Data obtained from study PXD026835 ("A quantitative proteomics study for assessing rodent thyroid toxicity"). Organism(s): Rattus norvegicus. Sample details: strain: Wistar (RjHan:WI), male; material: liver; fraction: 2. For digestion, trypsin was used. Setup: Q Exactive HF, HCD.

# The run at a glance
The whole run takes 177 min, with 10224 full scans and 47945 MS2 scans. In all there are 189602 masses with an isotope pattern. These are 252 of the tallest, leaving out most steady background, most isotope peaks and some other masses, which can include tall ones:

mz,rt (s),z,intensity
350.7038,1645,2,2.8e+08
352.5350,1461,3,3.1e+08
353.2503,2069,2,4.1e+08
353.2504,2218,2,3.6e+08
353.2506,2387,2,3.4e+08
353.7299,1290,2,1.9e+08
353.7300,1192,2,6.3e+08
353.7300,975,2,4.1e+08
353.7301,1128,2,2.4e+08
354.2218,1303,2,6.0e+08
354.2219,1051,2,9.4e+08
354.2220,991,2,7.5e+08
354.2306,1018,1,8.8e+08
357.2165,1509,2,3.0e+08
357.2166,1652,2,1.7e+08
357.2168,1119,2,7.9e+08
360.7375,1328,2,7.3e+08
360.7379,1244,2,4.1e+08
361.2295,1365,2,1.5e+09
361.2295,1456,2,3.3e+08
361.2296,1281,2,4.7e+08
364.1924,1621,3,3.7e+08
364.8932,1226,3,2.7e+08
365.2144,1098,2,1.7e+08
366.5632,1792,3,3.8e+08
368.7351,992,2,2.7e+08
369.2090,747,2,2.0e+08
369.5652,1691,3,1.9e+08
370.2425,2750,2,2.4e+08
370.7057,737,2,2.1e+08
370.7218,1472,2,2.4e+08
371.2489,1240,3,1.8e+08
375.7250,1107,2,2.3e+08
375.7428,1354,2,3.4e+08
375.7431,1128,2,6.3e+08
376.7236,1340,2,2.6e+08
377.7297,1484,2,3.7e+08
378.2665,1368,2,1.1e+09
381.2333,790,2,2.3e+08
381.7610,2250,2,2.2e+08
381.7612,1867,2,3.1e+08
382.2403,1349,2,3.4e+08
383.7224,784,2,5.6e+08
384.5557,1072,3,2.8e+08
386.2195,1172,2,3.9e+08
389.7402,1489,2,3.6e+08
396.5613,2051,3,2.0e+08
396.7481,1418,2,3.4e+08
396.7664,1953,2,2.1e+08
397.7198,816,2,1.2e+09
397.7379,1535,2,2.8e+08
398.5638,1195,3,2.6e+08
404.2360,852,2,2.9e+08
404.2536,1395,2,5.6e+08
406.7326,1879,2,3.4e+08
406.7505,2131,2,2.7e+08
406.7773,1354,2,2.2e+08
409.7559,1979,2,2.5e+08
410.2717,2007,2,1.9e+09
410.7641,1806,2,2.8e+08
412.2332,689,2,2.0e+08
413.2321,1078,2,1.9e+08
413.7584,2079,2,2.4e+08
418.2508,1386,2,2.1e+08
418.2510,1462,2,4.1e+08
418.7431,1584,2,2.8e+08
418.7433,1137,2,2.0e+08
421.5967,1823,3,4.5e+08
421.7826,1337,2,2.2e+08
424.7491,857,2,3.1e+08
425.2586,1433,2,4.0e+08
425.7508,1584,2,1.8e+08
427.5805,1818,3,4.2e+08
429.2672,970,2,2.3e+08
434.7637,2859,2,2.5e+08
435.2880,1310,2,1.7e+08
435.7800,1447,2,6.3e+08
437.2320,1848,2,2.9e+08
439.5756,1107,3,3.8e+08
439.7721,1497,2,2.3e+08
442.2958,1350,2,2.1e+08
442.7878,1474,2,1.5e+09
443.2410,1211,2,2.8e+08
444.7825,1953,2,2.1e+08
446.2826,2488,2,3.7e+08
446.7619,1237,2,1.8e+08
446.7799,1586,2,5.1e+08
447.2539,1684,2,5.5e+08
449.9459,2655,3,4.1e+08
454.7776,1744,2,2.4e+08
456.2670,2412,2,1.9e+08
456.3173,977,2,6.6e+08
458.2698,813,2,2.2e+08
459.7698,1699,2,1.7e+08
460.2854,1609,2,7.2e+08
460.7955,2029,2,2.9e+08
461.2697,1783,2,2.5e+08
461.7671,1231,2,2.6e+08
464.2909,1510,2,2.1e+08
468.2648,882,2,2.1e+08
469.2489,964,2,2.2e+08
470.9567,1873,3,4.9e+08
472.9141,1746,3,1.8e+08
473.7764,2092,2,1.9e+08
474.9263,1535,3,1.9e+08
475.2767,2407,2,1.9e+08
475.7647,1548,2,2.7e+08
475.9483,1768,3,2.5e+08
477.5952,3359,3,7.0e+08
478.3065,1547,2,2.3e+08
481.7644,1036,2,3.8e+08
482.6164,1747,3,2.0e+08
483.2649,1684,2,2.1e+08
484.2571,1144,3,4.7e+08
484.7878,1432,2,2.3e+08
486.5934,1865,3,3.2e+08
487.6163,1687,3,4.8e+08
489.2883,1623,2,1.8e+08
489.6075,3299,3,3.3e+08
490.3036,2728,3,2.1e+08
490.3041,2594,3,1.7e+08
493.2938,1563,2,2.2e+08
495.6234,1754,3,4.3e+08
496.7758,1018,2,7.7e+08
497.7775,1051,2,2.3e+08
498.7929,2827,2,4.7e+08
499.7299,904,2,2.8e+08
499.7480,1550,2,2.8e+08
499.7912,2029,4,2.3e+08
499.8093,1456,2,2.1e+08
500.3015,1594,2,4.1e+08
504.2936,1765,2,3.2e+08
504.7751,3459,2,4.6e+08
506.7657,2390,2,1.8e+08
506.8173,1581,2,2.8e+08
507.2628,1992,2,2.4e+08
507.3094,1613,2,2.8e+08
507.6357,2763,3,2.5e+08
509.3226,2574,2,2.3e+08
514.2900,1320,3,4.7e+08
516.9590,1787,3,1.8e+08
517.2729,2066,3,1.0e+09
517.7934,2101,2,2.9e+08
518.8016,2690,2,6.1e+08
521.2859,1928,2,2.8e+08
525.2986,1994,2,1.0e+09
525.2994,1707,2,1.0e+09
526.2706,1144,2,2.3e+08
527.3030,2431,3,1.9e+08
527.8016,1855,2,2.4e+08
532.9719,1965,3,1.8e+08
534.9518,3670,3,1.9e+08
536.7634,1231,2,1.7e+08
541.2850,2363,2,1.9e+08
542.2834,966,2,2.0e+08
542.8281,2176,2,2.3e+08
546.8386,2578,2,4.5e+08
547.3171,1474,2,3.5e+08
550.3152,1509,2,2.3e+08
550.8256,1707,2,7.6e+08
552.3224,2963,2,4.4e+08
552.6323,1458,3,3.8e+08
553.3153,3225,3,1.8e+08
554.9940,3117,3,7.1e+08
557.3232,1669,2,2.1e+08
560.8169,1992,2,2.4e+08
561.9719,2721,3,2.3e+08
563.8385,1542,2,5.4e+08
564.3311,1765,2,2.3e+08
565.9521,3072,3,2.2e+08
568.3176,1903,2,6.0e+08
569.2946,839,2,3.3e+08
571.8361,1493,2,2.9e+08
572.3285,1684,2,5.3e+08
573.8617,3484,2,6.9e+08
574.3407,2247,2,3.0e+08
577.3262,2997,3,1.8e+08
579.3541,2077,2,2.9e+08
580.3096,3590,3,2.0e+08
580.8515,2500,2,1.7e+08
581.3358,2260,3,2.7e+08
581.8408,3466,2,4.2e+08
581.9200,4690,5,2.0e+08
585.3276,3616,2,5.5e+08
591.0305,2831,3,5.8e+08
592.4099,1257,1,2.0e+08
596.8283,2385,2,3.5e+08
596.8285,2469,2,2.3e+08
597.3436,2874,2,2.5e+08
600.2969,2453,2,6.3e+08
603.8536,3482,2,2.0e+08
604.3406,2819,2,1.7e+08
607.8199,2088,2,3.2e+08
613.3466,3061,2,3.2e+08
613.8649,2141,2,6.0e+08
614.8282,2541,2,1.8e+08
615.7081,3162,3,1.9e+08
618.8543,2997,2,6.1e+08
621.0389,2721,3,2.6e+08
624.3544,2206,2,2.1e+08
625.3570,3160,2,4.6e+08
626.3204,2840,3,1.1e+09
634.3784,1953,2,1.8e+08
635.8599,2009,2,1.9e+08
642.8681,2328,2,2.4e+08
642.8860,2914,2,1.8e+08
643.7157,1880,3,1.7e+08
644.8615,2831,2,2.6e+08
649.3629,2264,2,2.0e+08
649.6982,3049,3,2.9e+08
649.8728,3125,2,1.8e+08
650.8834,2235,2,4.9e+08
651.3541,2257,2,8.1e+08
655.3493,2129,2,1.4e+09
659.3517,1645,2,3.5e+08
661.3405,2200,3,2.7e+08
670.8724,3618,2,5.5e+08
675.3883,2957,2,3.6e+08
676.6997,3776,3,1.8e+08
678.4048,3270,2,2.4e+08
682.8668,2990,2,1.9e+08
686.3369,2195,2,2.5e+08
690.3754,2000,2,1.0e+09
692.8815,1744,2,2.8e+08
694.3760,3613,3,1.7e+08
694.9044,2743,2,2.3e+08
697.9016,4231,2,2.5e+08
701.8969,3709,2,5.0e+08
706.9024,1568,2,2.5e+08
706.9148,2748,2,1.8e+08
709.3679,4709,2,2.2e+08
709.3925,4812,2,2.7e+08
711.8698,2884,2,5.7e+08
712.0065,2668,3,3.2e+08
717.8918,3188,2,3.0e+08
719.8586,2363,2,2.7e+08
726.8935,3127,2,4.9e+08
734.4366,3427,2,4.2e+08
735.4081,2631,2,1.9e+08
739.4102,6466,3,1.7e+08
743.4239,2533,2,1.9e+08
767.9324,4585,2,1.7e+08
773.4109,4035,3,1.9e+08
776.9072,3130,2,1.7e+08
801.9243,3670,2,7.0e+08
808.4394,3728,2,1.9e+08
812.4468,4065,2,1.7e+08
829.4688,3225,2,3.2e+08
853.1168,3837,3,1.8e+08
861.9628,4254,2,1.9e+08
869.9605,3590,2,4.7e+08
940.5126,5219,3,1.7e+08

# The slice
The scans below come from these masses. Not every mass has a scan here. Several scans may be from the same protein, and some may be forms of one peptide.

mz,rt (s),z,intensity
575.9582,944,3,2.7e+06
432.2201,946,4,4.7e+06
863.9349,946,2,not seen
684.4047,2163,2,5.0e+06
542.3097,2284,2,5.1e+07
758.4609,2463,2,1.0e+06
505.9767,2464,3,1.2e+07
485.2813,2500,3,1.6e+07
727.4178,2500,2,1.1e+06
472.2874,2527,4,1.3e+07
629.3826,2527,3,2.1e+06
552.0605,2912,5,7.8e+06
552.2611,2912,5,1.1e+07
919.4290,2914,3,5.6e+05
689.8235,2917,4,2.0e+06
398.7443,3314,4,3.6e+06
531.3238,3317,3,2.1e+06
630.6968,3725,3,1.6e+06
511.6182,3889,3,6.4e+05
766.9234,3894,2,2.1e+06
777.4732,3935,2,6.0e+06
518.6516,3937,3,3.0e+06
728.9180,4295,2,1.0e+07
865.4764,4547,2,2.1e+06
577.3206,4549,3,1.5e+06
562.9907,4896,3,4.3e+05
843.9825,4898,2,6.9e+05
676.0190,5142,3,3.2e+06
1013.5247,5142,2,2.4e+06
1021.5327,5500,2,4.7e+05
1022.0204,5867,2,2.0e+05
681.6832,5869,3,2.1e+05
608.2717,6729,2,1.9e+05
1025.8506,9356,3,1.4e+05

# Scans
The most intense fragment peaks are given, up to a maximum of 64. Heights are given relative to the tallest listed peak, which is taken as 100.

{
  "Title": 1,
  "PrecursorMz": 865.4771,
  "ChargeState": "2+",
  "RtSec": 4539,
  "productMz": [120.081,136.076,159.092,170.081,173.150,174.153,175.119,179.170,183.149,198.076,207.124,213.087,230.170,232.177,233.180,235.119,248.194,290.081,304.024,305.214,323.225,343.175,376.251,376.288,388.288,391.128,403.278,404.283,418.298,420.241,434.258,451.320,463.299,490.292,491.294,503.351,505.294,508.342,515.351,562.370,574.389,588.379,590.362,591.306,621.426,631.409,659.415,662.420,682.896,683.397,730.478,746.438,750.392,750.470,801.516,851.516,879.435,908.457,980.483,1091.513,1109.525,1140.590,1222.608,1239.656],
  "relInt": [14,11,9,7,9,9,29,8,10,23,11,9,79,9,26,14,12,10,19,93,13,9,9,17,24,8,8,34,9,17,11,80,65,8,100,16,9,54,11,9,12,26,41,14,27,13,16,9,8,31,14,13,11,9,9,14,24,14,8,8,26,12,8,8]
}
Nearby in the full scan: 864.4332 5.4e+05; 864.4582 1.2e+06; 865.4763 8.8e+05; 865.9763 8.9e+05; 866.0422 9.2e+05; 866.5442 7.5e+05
Annotated peaks: 451.320 -> y1; 508.342 -> y2; 621.426 -> y3; 750.470 -> y4; 851.516 -> y5; 1140.590 -> y7; 1239.656 -> y8; 491.294 -> b1; 590.362 -> b2; 750.392 -> b3; 879.435 -> b4; 980.483 -> b5; 1109.525 -> b6; 1222.608 -> b7; 1091.513 -> b6-H2O; 463.299 -> a1; 562.370 -> a2; 391.128 -> C[+57.0215]ET internal; 159.092 -> imm(W); 305.214 -> tag ion
ID: [+304.2071]-WVC[+57.0215]ETELGK[+304.2071] (prob. 99%)
Likely also present: [+304.2071]-VVAGVASALAHK[+304.2071] [z=2] - 503.351 -> b2; 574.389 -> b3; 588.379 -> y2; 631.409 -> b4; 659.415 -> y3; 730.478 -> b5; 801.516 -> b6

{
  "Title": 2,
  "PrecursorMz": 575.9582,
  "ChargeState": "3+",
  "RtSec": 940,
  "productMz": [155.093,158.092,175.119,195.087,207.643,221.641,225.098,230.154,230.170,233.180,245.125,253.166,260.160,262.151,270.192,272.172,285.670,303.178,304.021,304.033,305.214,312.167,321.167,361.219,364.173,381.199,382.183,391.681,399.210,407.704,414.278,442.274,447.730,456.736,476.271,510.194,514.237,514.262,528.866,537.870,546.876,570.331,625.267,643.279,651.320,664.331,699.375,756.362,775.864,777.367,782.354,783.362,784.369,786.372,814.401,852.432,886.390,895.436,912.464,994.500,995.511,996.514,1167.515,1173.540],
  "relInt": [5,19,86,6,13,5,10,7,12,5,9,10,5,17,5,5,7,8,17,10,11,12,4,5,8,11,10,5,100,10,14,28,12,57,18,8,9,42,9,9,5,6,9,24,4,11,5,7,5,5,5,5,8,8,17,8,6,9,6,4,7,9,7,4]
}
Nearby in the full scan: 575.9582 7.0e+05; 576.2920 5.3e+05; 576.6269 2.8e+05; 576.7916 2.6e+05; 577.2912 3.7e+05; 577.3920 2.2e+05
Annotated peaks: 175.119 -> y1; 262.151 -> y2; 399.210 -> y3; 514.237 -> y4; 643.279 -> y5; 912.464 -> y7; 456.736 -> y7 2+; 442.274 -> b1; 221.641 -> b1 2+; 570.331 -> b2; 285.670 -> b2 2+; 699.375 -> b3; 814.401 -> b4; 407.704 -> b4 2+; 664.331 -> b8 2+; 158.092 -> y1-NH3; 245.125 -> y2-NH3; 381.199 -> y3-H2O; 382.183 -> y3-NH3; 625.267 -> y5-H2O; 782.354 -> y6-NH3; 391.681 -> y6-NH3 2+; 895.436 -> y7-NH3; 447.730 -> y7-H2O 2+; 414.278 -> a1; 225.098 -> HS internal; 270.192 -> LR internal; 514.262 -> EDLR internal; 305.214 -> tag ion
ID: [+304.2071]-HQEDLREDHSR (prob. 99%)

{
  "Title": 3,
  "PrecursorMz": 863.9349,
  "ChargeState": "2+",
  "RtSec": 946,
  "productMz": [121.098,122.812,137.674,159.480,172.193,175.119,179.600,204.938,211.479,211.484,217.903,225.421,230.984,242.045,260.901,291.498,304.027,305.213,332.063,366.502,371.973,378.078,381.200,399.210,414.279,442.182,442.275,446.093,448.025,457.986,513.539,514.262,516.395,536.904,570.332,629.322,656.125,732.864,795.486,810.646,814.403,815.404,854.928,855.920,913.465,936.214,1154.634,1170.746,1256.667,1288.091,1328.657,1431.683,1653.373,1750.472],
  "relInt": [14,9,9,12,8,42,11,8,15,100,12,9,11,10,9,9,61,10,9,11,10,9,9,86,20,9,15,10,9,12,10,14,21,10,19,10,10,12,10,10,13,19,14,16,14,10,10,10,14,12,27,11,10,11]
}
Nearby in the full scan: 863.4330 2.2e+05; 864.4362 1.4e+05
Annotated peaks: 175.119 -> y1; 399.210 -> y3; 442.275 -> b1; 570.332 -> b2; 814.403 -> b4; 732.864 -> b9 2+; 381.200 -> y3-H2O; 414.279 -> a1; 854.928 -> p-NH3 2+; 514.262 -> EDLR internal; 305.213 -> tag ion; 815.404 -> b4 M+1
ID: [+304.2071]-HQEDLREDHSR as its M+1 isotope (prob. 99%)

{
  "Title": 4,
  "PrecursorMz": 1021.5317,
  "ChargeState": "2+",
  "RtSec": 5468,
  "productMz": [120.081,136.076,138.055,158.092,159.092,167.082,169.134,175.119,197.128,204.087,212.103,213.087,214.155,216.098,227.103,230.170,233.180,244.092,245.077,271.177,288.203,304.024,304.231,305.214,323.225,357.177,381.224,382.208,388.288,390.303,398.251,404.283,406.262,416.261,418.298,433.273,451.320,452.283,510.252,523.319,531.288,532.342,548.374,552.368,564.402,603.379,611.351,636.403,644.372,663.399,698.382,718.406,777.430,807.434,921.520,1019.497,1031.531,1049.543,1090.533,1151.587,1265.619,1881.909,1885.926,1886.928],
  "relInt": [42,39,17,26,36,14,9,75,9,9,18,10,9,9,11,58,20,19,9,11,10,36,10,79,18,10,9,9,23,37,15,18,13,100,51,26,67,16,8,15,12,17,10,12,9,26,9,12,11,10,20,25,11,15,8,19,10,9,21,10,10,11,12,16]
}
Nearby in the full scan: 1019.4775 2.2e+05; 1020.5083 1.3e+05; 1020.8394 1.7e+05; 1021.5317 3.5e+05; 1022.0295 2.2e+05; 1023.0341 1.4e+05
Annotated peaks: 175.119 -> y1; 288.203 -> y2; 416.261 -> y3; 531.288 -> y4; 644.372 -> y5; 807.434 -> y6; 1151.587 -> y9; 1265.619 -> y10; 418.298 -> b1; 777.430 -> b4; 1049.543 -> b7; 158.092 -> y1-NH3; 271.177 -> y2-NH3; 398.251 -> y3-H2O; 1031.531 -> b7-H2O; 390.303 -> a1; 357.177 -> LDQ internal; 136.076 -> imm(Y); 159.092 -> imm(W); 305.214 -> tag ion
ID: [+304.2071]-LTEENGTWYLDQIR (prob. 99%)

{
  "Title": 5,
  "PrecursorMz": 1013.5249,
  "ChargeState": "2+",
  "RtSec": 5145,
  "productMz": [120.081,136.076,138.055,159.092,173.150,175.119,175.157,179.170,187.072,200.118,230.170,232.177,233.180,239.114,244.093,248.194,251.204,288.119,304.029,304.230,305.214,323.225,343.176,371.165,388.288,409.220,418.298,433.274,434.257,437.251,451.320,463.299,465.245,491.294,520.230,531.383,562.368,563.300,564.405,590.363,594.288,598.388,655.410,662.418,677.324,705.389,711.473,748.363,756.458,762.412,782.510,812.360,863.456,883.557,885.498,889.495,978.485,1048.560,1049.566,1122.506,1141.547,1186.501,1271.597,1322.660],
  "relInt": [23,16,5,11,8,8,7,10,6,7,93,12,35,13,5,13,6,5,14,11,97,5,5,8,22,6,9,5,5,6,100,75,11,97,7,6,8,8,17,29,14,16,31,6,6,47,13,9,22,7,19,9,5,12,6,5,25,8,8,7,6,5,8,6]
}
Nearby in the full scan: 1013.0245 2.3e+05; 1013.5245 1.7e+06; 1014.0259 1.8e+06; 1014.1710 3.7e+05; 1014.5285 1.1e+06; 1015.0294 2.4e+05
Annotated peaks: 451.320 -> y1; 598.388 -> y2; 655.410 -> y3; 756.458 -> y4; 885.498 -> y5; 1048.560 -> y6; 491.294 -> b1; 590.363 -> b2; 705.389 -> b3; 762.412 -> b4; 863.456 -> b5; 978.485 -> b6; 1141.547 -> b7; 463.299 -> a1; 562.368 -> a2; 288.119 -> ETG internal; 120.081 -> imm(F); 136.076 -> imm(Y); 159.092 -> imm(W); 305.214 -> tag ion; 1049.566 -> y6 M+1
ID: [+304.2071]-WVDGTDYETGFK[+304.2071] (prob. 99%)

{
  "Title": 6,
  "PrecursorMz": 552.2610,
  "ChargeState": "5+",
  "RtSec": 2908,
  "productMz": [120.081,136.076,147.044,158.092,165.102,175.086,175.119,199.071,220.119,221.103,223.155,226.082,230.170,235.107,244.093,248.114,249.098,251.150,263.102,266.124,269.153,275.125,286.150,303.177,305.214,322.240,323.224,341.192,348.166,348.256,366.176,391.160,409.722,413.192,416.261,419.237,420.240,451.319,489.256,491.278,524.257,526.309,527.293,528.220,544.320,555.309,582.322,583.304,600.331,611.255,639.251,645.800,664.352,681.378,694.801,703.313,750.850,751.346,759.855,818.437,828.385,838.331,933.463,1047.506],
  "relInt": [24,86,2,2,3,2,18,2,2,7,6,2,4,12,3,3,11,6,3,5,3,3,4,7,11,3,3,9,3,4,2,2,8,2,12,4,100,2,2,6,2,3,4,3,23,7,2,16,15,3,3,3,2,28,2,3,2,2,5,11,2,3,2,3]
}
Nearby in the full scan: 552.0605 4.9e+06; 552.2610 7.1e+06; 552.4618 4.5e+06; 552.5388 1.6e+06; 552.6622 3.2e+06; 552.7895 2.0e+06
Annotated peaks: 175.119 -> y1; 303.177 -> y2; 416.261 -> y3; 544.320 -> y4; 681.378 -> y5; 341.192 -> y5 2+; 818.437 -> y6; 409.722 -> y6 2+; 933.463 -> y7; 1047.506 -> y8; 524.257 -> y8 2+; 645.800 -> y10 2+; 703.313 -> y11 2+; 759.855 -> y12 2+; 828.385 -> y13 2+; 420.240 -> b1; 583.304 -> b2; 158.092 -> y1-NH3; 286.150 -> y2-NH3; 526.309 -> y4-H2O; 527.293 -> y4-NH3; 664.352 -> y5-NH3; 694.801 -> y11-NH3 2+; 750.850 -> y12-H2O 2+; 751.346 -> y12-NH3 2+; 555.309 -> a2; 223.155 -> HL-CO internal; 235.107 -> DF-CO internal; 244.093 -> QD internal; 251.150 -> HL internal; 263.102 -> DF internal; 266.124 -> QH internal; 275.125 -> HH internal; 366.176 -> HLD internal; 391.160 -> QDF internal; 413.192 -> FQH internal; 528.220 -> DFQH internal; 120.081 -> imm(F); 136.076 -> imm(Y); 305.214 -> tag ion
ID: [+304.2071]-DYQDFQHLDNENDHHQLQR as its M+1 isotope (prob. 99%)

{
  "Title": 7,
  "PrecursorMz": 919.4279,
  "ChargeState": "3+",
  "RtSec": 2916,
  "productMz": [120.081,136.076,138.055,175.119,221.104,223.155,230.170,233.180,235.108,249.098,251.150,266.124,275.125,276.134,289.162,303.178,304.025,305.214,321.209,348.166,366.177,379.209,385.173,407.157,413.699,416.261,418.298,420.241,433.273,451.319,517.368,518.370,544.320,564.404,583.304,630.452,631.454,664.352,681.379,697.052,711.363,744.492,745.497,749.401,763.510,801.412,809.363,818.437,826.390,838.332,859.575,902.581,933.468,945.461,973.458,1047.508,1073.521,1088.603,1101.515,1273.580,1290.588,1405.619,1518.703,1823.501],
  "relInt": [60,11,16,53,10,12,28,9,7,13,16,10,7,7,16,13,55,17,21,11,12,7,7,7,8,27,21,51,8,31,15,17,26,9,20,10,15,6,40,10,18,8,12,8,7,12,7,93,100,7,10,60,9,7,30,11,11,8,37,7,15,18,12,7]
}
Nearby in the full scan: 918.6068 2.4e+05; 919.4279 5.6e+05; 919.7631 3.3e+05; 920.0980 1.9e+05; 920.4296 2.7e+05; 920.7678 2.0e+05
Annotated peaks: 175.119 -> y1; 303.178 -> y2; 416.261 -> y3; 544.320 -> y4; 681.379 -> y5; 818.437 -> y6; 933.468 -> y7; 1047.508 -> y8; 1290.588 -> y10; 1405.619 -> y11; 1518.703 -> y12; 420.241 -> b1; 583.304 -> b2; 711.363 -> b3; 826.390 -> b4; 973.458 -> b5; 1101.515 -> b6; 664.352 -> y5-NH3; 801.412 -> y6-NH3; 809.363 -> b4-NH3; 945.461 -> a5; 1073.521 -> a6; 223.155 -> HL-CO internal; 251.150 -> HL internal; 266.124 -> QH internal; 275.125 -> HH internal; 276.134 -> FQ internal; 366.177 -> HLD internal; 379.209 -> QHL internal; 407.157 -> YQD internal; 120.081 -> imm(F); 136.076 -> imm(Y); 305.214 -> tag ion
ID: [+304.2071]-DYQDFQHLDNENDHHQLQR (prob. 99%)

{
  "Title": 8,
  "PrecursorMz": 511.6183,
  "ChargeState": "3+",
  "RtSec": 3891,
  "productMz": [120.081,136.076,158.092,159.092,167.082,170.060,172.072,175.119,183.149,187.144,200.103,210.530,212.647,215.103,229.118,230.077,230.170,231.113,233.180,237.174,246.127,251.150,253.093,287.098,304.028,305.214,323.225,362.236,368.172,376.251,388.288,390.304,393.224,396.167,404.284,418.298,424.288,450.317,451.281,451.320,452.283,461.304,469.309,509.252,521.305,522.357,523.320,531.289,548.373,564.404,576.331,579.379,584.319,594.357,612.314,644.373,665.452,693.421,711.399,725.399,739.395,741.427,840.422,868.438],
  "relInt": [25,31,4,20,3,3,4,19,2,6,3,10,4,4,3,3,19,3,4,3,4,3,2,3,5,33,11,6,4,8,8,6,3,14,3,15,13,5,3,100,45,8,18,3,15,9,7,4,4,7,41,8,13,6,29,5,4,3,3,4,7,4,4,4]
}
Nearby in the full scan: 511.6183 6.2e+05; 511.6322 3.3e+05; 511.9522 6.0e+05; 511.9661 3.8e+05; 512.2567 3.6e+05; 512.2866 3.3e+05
Annotated peaks: 451.320 -> y1; 522.357 -> y2; 579.379 -> y3; 693.421 -> y4; 452.283 -> b1; 612.314 -> b2; 725.399 -> b3; 840.422 -> b4; 424.288 -> a1; 584.319 -> a2; 287.098 -> DNG internal; 120.081 -> imm(F); 305.214 -> tag ion
ID: [+304.2071]-FC[+57.0215]LDNGAK[+304.2071] (prob. 99%)

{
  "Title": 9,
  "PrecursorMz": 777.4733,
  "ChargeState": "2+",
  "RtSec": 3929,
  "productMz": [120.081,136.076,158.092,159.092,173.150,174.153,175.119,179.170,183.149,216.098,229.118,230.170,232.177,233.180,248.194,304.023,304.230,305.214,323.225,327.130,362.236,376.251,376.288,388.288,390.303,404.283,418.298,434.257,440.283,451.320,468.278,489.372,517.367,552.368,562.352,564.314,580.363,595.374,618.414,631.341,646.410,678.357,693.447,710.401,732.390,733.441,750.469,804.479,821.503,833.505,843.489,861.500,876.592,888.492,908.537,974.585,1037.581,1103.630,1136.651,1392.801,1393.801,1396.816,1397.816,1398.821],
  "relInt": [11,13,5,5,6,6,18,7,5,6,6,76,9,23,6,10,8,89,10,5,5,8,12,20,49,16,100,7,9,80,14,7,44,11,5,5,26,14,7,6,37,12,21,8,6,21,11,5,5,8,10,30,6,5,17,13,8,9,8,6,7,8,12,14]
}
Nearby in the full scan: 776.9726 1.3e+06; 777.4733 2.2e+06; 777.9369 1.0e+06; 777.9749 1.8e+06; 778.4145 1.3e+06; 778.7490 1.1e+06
Annotated peaks: 451.320 -> y1; 580.363 -> y2; 693.447 -> y3; 821.503 -> y4; 908.537 -> y5; 1037.581 -> y6; 1136.651 -> y7; 418.298 -> b1; 517.367 -> b2; 646.410 -> b3; 733.441 -> b4; 861.500 -> b5; 974.585 -> b6; 1103.630 -> b7; 562.352 -> y2-H2O; 804.479 -> y4-NH3; 843.489 -> b5-H2O; 390.303 -> a1; 489.372 -> a2; 618.414 -> a3; 833.505 -> a5; 216.098 -> SQ internal; 229.118 -> VE internal; 305.214 -> tag ion
ID: [+304.2071]-LVESQLEK[+304.2071] (prob. 99%)

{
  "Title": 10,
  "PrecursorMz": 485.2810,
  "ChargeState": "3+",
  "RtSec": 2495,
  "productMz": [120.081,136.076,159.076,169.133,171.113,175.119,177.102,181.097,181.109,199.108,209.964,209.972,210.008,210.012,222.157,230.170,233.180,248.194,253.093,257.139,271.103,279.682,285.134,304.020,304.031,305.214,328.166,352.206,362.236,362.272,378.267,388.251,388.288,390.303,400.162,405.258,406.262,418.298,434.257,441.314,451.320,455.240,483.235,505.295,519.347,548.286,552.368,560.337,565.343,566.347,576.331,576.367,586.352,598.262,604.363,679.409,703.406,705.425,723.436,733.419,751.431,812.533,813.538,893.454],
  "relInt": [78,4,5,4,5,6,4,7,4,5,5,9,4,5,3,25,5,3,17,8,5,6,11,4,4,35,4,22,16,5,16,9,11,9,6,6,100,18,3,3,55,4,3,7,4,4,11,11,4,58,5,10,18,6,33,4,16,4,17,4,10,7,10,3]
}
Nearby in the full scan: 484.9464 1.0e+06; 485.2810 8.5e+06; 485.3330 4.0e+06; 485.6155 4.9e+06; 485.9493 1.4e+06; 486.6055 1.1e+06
Annotated peaks: 451.320 -> y1; 566.347 -> y2; 703.406 -> y3; 352.206 -> y3 2+; 406.262 -> b1; 604.363 -> b3; 751.431 -> b4; 586.352 -> b3-H2O; 733.419 -> b4-H2O; 378.267 -> a1; 576.367 -> a3; 723.436 -> a4; 171.113 -> PT-CO internal; 181.097 -> PT-H2O internal; 199.108 -> PT internal; 253.093 -> HD internal; 257.139 -> FH-CO internal; 285.134 -> FH internal; 400.162 -> FHD internal; 483.235 -> PTFH internal; 598.262 -> PTFHD internal; 120.081 -> imm(F); 305.214 -> tag ion
ID: [+304.2071]-TPTFHDK[+304.2071] (prob. 99%)

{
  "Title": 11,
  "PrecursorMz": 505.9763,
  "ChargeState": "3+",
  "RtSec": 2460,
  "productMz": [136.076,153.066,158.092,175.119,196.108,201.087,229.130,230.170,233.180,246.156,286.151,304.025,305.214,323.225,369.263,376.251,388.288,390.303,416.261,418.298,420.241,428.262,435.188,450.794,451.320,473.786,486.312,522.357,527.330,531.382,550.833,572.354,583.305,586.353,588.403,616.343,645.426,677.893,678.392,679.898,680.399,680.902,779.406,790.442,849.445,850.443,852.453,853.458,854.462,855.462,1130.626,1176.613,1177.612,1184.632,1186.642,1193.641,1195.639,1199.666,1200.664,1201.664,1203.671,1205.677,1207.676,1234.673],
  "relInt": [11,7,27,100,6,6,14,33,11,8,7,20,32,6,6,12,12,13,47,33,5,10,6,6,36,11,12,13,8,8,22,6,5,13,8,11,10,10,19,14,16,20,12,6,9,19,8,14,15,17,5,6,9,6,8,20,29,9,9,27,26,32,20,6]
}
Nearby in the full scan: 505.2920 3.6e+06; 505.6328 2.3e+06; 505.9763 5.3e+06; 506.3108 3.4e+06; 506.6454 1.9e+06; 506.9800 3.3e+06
Annotated peaks: 175.119 -> y1; 246.156 -> y2; 416.261 -> y4; 616.343 -> y6; 779.406 -> y7; 369.263 -> b1 2+; 450.794 -> b2 2+; 486.312 -> b3 2+; 550.833 -> b4 2+; 586.353 -> b5 2+; 158.092 -> y1-NH3; 229.130 -> y2-NH3; 435.188 -> YAEA internal; 136.076 -> imm(Y); 305.214 -> tag ion
ID: [+304.2071]-K[+304.2071]YAEAVAR (prob. 99%)

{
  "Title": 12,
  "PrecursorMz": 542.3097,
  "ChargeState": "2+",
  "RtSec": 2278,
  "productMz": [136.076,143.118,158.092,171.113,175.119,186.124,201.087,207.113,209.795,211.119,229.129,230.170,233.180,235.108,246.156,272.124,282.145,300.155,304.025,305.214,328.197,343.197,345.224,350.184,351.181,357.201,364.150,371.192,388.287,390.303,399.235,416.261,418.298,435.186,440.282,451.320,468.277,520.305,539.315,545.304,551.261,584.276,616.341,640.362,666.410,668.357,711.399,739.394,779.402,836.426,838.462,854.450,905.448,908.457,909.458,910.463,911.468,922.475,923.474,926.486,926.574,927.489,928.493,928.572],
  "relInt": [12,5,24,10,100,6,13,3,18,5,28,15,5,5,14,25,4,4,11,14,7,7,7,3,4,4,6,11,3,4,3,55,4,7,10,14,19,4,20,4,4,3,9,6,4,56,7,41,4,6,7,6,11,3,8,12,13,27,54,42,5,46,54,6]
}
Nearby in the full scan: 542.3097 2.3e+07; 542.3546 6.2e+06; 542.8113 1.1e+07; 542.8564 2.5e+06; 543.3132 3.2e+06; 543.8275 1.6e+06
Compared with scan 11, the neutral mass is about 432.30 Da lighter. The peaks in common include that scan's y1, y2, y4 and y6.
Annotated peaks: 175.119 -> y1; 246.156 -> y2; 345.224 -> y3; 416.261 -> y4; 545.304 -> y5; 616.341 -> y6; 468.277 -> b1; 539.315 -> b2; 668.357 -> b3; 739.394 -> b4; 838.462 -> b5; 158.092 -> y1-NH3; 229.129 -> y2-NH3; 328.197 -> y3-NH3; 399.235 -> y4-NH3; 440.282 -> a1; 640.362 -> a3; 711.399 -> a4; 143.118 -> AV-CO internal; 171.113 -> AV internal; 201.087 -> AE internal; 272.124 -> AEA internal; 282.145 -> EAV-H2O internal; 300.155 -> EAV internal; 371.192 -> AEAV internal; 136.076 -> imm(Y); 305.214 -> tag ion
ID: [+304.2071]-YAEAVAR (prob. 99%)

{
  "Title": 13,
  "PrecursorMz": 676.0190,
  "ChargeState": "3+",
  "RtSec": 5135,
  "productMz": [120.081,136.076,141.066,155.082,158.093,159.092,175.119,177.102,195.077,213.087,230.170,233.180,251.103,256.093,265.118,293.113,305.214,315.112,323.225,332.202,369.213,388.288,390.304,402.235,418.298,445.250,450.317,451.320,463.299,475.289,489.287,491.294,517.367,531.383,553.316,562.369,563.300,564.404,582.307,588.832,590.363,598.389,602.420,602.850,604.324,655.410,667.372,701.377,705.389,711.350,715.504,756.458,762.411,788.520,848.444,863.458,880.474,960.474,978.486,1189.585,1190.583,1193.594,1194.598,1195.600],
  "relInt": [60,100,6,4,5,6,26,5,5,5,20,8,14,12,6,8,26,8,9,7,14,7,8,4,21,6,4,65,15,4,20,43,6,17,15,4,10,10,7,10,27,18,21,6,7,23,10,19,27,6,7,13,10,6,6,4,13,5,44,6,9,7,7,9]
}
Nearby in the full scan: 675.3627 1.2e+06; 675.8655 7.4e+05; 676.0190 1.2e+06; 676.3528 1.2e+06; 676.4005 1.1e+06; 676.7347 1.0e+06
Same neutral mass as scan 5, at another charge and at about the same time. Shared peaks include scan 5's b3, b4, b5, b6, y1, y2, y3 and y4.
Annotated peaks: 451.320 -> y1; 598.389 -> y2; 655.410 -> y3; 756.458 -> y4; 491.294 -> b1; 590.363 -> b2; 705.389 -> b3; 762.411 -> b4; 863.458 -> b5; 978.486 -> b6; 960.474 -> b6-H2O; 463.299 -> a1; 562.369 -> a2; 265.118 -> YE-CO internal; 293.113 -> YE internal; 120.081 -> imm(F); 136.076 -> imm(Y); 159.092 -> imm(W); 305.214 -> tag ion
ID: [+304.2071]-WVDGTDYETGFK[+304.2071] (prob. 99%)

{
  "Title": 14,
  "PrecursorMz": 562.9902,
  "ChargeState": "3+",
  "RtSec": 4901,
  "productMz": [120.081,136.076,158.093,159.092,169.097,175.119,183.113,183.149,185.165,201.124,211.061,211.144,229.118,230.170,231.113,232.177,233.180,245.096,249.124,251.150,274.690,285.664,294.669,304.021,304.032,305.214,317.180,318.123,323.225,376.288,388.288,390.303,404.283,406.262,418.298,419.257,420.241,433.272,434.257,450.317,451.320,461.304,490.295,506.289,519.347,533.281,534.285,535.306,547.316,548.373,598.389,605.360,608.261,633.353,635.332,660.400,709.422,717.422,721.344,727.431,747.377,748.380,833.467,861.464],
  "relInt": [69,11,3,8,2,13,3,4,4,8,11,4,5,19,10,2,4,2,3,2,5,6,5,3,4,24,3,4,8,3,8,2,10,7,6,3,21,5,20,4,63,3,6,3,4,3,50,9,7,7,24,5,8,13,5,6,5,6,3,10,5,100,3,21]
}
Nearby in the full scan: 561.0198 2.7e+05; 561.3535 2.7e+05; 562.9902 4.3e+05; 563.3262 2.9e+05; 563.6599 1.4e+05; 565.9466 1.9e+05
Annotated peaks: 451.320 -> y1; 598.389 -> y2; 727.431 -> y3; 420.241 -> b1; 534.285 -> b2; 633.353 -> b3; 748.380 -> b4; 861.464 -> b5; 709.422 -> y3-H2O; 506.289 -> a2; 605.360 -> a3; 833.467 -> a5; 201.124 -> DL-CO internal; 229.118 -> DL internal; 120.081 -> imm(F); 305.214 -> tag ion
ID: [+304.2071]-DNVDLVEFK[+304.2071] (prob. 99%)

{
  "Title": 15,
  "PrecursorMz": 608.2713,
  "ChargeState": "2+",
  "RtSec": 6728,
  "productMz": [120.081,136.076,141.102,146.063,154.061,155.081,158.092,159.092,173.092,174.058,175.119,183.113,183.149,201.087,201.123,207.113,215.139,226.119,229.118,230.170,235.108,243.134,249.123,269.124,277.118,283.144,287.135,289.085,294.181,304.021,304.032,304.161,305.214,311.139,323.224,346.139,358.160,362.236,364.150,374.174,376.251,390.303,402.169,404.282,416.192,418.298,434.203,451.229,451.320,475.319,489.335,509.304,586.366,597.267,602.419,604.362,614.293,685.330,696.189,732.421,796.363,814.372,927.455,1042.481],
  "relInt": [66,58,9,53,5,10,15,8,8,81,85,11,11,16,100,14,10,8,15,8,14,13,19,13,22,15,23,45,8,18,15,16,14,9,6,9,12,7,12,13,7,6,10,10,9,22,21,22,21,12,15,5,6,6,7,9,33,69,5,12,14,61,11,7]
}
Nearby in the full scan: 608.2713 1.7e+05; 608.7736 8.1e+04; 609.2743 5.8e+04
Annotated peaks: 175.119 -> y1; 304.161 -> y2; 451.229 -> y3; 614.293 -> y4; 685.330 -> y5; 814.372 -> y6; 927.455 -> y7; 1042.481 -> y8; 174.058 -> b1; 289.085 -> b2; 402.169 -> b3; 158.092 -> y1-NH3; 287.135 -> y2-NH3; 434.203 -> y3-NH3; 597.267 -> y4-NH3; 796.363 -> y6-H2O; 146.063 -> a1; 374.174 -> a3; 173.092 -> EA-CO internal; 201.087 -> EA internal; 201.123 -> DI-CO internal; 207.113 -> AY-CO internal; 215.139 -> IE-CO internal; 229.118 -> DI internal; 235.108 -> AY internal; 243.134 -> IE internal; 249.123 -> FE-CO internal; 277.118 -> FE internal; 283.144 -> YF-CO internal; 311.139 -> YF internal; 346.139 -> EAY-H2O internal; 358.160 -> DIE internal; 364.150 -> EAY internal; 120.081 -> imm(F); 136.076 -> imm(Y)
ID: [+42.0106]-MDIEAYFER (prob. 99%)

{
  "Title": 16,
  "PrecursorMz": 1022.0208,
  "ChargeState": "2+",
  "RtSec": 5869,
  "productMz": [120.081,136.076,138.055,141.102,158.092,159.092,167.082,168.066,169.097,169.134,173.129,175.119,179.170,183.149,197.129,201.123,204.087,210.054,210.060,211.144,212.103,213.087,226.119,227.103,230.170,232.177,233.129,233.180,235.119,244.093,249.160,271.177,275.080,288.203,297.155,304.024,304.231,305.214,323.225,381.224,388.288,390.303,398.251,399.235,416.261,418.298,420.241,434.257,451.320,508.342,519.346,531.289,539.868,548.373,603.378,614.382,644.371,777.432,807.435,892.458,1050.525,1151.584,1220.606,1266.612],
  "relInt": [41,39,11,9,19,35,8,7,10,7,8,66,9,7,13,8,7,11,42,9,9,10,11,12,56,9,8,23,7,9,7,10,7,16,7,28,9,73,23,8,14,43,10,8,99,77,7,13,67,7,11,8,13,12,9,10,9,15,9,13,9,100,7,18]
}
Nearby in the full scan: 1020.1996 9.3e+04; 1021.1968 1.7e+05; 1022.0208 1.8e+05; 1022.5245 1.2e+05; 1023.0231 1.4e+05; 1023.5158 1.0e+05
Against scan 4, the neutral mass is about 0.98 Da heavier. Shared peaks include scan 4's b4, y1, y2, y3, y4, y5, y6 and y9. Moved by the same mass: scan 4's b7 to 1050.525, y10 to 1266.612.
Annotated peaks: 175.119 -> y1; 288.203 -> y2; 416.261 -> y3; 531.289 -> y4; 644.371 -> y5; 807.435 -> y6; 1151.584 -> y9; 1266.612 -> y10; 418.298 -> b1; 519.346 -> b2; 777.432 -> b4; 892.458 -> b5; 1050.525 -> b7; 158.092 -> y1-NH3; 271.177 -> y2-NH3; 398.251 -> y3-H2O; 399.235 -> y3-NH3; 390.303 -> a1; 244.093 -> DQ internal; 136.076 -> imm(Y); 159.092 -> imm(W); 305.214 -> tag ion
ID: [+304.2071]-LTEEN[+0.9840]GTWYLDQIR (prob. 99%)

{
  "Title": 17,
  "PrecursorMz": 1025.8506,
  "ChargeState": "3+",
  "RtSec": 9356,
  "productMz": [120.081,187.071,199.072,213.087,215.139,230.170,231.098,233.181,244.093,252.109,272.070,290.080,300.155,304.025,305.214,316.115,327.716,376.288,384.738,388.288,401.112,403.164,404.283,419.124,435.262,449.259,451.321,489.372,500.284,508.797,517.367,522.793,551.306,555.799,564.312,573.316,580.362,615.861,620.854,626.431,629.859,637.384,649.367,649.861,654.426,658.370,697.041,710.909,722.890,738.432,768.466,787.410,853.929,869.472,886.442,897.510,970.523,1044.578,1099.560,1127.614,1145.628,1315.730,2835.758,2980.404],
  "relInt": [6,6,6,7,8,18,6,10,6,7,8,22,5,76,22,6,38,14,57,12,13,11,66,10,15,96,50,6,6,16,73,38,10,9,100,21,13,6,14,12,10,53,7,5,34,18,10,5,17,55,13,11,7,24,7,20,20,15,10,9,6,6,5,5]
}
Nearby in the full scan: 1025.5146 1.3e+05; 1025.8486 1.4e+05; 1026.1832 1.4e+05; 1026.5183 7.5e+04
Annotated peaks: no ion series assigned
ID: unassigned

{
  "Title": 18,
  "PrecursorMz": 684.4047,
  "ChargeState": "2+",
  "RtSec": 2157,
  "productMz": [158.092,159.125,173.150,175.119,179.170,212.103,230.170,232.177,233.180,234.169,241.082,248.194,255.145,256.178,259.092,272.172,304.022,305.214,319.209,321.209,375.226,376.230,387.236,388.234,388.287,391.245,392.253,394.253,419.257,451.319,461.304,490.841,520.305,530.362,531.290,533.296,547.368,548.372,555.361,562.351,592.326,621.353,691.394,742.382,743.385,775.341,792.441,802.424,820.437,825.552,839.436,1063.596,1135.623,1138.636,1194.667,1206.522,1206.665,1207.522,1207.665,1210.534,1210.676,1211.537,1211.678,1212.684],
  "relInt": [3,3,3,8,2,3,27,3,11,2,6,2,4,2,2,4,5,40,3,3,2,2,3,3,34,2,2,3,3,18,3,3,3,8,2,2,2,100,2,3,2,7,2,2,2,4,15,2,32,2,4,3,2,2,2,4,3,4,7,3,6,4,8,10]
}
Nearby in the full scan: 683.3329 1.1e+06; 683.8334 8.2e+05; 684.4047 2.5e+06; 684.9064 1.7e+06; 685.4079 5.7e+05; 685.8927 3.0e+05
Annotated peaks: 451.319 -> y1; 548.372 -> y2; 691.394 -> b4; 820.437 -> b5; 530.362 -> y2-H2O; 802.424 -> b5-H2O; 792.441 -> a5; 305.214 -> tag ion
ID: [+304.2071]-SVEAEPK[+304.2071] (prob. 65%); or other (prob. 35%)

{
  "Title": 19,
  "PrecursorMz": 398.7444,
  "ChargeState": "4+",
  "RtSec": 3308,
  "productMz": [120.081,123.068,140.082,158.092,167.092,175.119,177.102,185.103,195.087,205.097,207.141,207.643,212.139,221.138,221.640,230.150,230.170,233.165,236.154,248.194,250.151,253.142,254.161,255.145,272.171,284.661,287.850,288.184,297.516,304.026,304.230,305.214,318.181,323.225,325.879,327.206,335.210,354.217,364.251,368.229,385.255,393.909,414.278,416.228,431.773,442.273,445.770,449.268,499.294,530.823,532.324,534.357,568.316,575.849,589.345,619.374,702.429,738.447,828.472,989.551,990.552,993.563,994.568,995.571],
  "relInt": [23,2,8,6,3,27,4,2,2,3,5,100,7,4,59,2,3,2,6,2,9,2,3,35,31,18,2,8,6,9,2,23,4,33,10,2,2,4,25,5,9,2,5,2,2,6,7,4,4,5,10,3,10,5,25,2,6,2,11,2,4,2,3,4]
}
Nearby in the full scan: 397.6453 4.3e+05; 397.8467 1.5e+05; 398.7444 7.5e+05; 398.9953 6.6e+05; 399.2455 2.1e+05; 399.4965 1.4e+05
Annotated peaks: 175.119 -> y1; 272.171 -> y2; 532.324 -> y4; 575.849 -> y7 2+; 442.273 -> b1; 221.640 -> b1 2+; 530.823 -> b4 2+; 354.217 -> b4 3+; 158.092 -> y1-NH3; 254.161 -> y2-H2O; 255.145 -> y2-NH3; 414.278 -> a1; 619.374 -> DAK[+304.2071] internal; 120.081 -> imm(F); 305.214 -> tag ion
ID: [+304.2071]-HDAK[+304.2071]LFPR (prob. 90%)

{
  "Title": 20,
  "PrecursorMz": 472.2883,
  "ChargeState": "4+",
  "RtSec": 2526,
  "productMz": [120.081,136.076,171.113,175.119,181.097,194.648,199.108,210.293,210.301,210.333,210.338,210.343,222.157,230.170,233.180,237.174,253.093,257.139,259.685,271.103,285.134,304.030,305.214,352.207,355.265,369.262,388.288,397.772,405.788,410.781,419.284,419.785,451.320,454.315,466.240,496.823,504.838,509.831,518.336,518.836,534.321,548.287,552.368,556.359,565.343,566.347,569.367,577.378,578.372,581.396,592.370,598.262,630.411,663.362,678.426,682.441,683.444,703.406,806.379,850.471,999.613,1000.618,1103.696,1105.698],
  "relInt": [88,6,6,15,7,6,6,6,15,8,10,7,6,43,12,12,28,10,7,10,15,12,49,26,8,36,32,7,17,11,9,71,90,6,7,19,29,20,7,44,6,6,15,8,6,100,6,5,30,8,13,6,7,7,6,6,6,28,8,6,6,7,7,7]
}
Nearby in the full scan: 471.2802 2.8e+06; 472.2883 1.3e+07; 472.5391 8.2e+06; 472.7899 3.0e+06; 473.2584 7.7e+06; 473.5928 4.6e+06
Against scan 10, this peptide measures about 432.30 Da heavier. Shared peaks include that scan's y1, y2, y3 and y3 2+.
Annotated peaks: 451.320 -> y1; 566.347 -> y2; 703.406 -> y3; 352.207 -> y3 2+; 850.471 -> y4; 369.262 -> b1 2+; 419.785 -> b2 2+; 518.836 -> b4 2+; 592.370 -> b5 2+; 410.781 -> b2-H2O 2+; 509.831 -> b4-H2O 2+; 171.113 -> TP-CO internal; 181.097 -> TP-H2O internal; 199.108 -> TP internal; 253.093 -> HD internal; 257.139 -> FH-CO internal; 285.134 -> FH internal; 598.262 -> PTFHD internal; 120.081 -> imm(F); 305.214 -> tag ion
ID: [+304.2071]-K[+304.2071]TPTFHDK[+304.2071] (prob. 99%)

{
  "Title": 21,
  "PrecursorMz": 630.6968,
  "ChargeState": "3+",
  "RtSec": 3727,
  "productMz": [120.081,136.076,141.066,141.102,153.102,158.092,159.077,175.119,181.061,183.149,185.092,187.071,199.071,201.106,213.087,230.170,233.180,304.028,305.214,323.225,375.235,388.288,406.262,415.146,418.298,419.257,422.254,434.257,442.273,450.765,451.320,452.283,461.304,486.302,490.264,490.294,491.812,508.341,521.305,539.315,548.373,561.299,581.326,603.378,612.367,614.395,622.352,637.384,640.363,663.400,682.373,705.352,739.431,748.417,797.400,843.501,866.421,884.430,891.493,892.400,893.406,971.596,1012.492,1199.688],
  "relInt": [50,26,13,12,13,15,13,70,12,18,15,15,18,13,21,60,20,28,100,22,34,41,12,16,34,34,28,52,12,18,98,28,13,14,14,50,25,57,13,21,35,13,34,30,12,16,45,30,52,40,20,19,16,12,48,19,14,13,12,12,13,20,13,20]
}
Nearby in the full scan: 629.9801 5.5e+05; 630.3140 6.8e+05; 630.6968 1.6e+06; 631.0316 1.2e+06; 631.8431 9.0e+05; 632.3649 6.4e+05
Annotated peaks: 451.320 -> y1; 663.400 -> y3; 891.493 -> y5; 418.298 -> b1; 843.501 -> b5; 422.254 -> b5 2+; 450.765 -> b6 2+; 614.395 -> b3-NH3; 305.214 -> tag ion
ID: [+304.2071]-LGRPDGVPMPDK[+304.2071] (prob. 98%)

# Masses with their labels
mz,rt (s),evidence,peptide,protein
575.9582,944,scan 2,[+304.2071]-HQEDLREDHSR,Asgr1
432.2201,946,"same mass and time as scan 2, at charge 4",[+304.2071]-HQEDLREDHSR,Asgr1
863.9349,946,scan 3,[+304.2071]-HQEDLREDHSR as its M+1 isotope,Asgr1
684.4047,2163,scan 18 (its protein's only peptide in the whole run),[+304.2071]-SVEAEPK[+304.2071] (uncertain),"Osbpl1a, if the peptide is right (rests on one peptide)"
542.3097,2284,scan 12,[+304.2071]-YAEAVAR,Pgk1
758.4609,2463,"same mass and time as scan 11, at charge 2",[+304.2071]-K[+304.2071]YAEAVAR,Pgk1
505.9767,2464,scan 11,[+304.2071]-K[+304.2071]YAEAVAR,Pgk1
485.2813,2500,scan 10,[+304.2071]-TPTFHDK[+304.2071],Cox7b
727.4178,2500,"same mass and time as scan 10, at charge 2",[+304.2071]-TPTFHDK[+304.2071],Cox7b
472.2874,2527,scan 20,[+304.2071]-K[+304.2071]TPTFHDK[+304.2071],Cox7b
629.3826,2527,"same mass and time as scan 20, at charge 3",[+304.2071]-K[+304.2071]TPTFHDK[+304.2071],Cox7b
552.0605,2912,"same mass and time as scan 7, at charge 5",[+304.2071]-DYQDFQHLDNENDHHQLQR,Asgr1
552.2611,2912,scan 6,[+304.2071]-DYQDFQHLDNENDHHQLQR as its M+1 isotope,Asgr1
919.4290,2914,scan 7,[+304.2071]-DYQDFQHLDNENDHHQLQR,Asgr1
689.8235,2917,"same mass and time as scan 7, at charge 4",[+304.2071]-DYQDFQHLDNENDHHQLQR,Asgr1
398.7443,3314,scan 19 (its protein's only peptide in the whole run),[+304.2071]-HDAK[+304.2071]LFPR,RCG43289 (A6IVQ7) (rests on one peptide)
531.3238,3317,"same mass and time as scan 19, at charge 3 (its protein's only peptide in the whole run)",[+304.2071]-HDAK[+304.2071]LFPR,RCG43289 (A6IVQ7) (rests on one peptide)
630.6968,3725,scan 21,[+304.2071]-LGRPDGVPMPDK[+304.2071],Pgk1
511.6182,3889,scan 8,[+304.2071]-FC[+57.0215]LDNGAK[+304.2071],Pgk1
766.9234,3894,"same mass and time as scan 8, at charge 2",[+304.2071]-FC[+57.0215]LDNGAK[+304.2071],Pgk1
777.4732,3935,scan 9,[+304.2071]-LVESQLEK[+304.2071],Asgr1
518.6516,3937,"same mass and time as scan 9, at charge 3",[+304.2071]-LVESQLEK[+304.2071],Asgr1
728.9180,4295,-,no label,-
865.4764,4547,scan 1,[+304.2071]-WVC[+57.0215]ETELGK[+304.2071],Asgr1
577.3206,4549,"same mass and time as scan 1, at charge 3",[+304.2071]-WVC[+57.0215]ETELGK[+304.2071],Asgr1
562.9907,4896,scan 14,[+304.2071]-DNVDLVEFK[+304.2071],Nat1
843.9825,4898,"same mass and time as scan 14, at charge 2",[+304.2071]-DNVDLVEFK[+304.2071],Nat1
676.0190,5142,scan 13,[+304.2071]-WVDGTDYETGFK[+304.2071],Asgr1
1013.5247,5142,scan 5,[+304.2071]-WVDGTDYETGFK[+304.2071],Asgr1
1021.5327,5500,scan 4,[+304.2071]-LTEENGTWYLDQIR,Nat1 (or a close relative)
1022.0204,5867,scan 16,[+304.2071]-LTEEN[+0.9840]GTWYLDQIR,Nat1 (or a close relative)
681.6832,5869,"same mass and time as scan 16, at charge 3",[+304.2071]-LTEEN[+0.9840]GTWYLDQIR,Nat1 (or a close relative)
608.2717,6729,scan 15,[+42.0106]-MDIEAYFER,Nat1 (or a close relative)
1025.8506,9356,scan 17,no label,-

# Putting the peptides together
- Scans 1, 2, 3, 5, 6, 7, 9 and 13: 5 peptides of Asialoglycoprotein receptor 1 (Asgr1, P02706). These scans cover residues 4-22, 103-121, 222-233 and 274-282 of its 284 residues.
- Scans 4, 14, 15 and 16: 3 peptides of Arylamine N-acetyltransferase 1 (Nat1, P50297). These scans cover residues 1-9, 152-165 and 248-256 of its 290 residues. 2 of the peptides could also come from a close relative.
- Scans 8, 11, 12 and 21: 4 peptides of Phosphoglycerate kinase 1 (Pgk1, P16617). These scans cover residues 49-56, 64-75 and 323-330 of its 417 residues.
- Scans 10 and 20: 2 peptides of Cytochrome c oxidase subunit 7B, mitochondrial (Cox7b, P80431). These scans cover residues 29-36 of its 80 residues.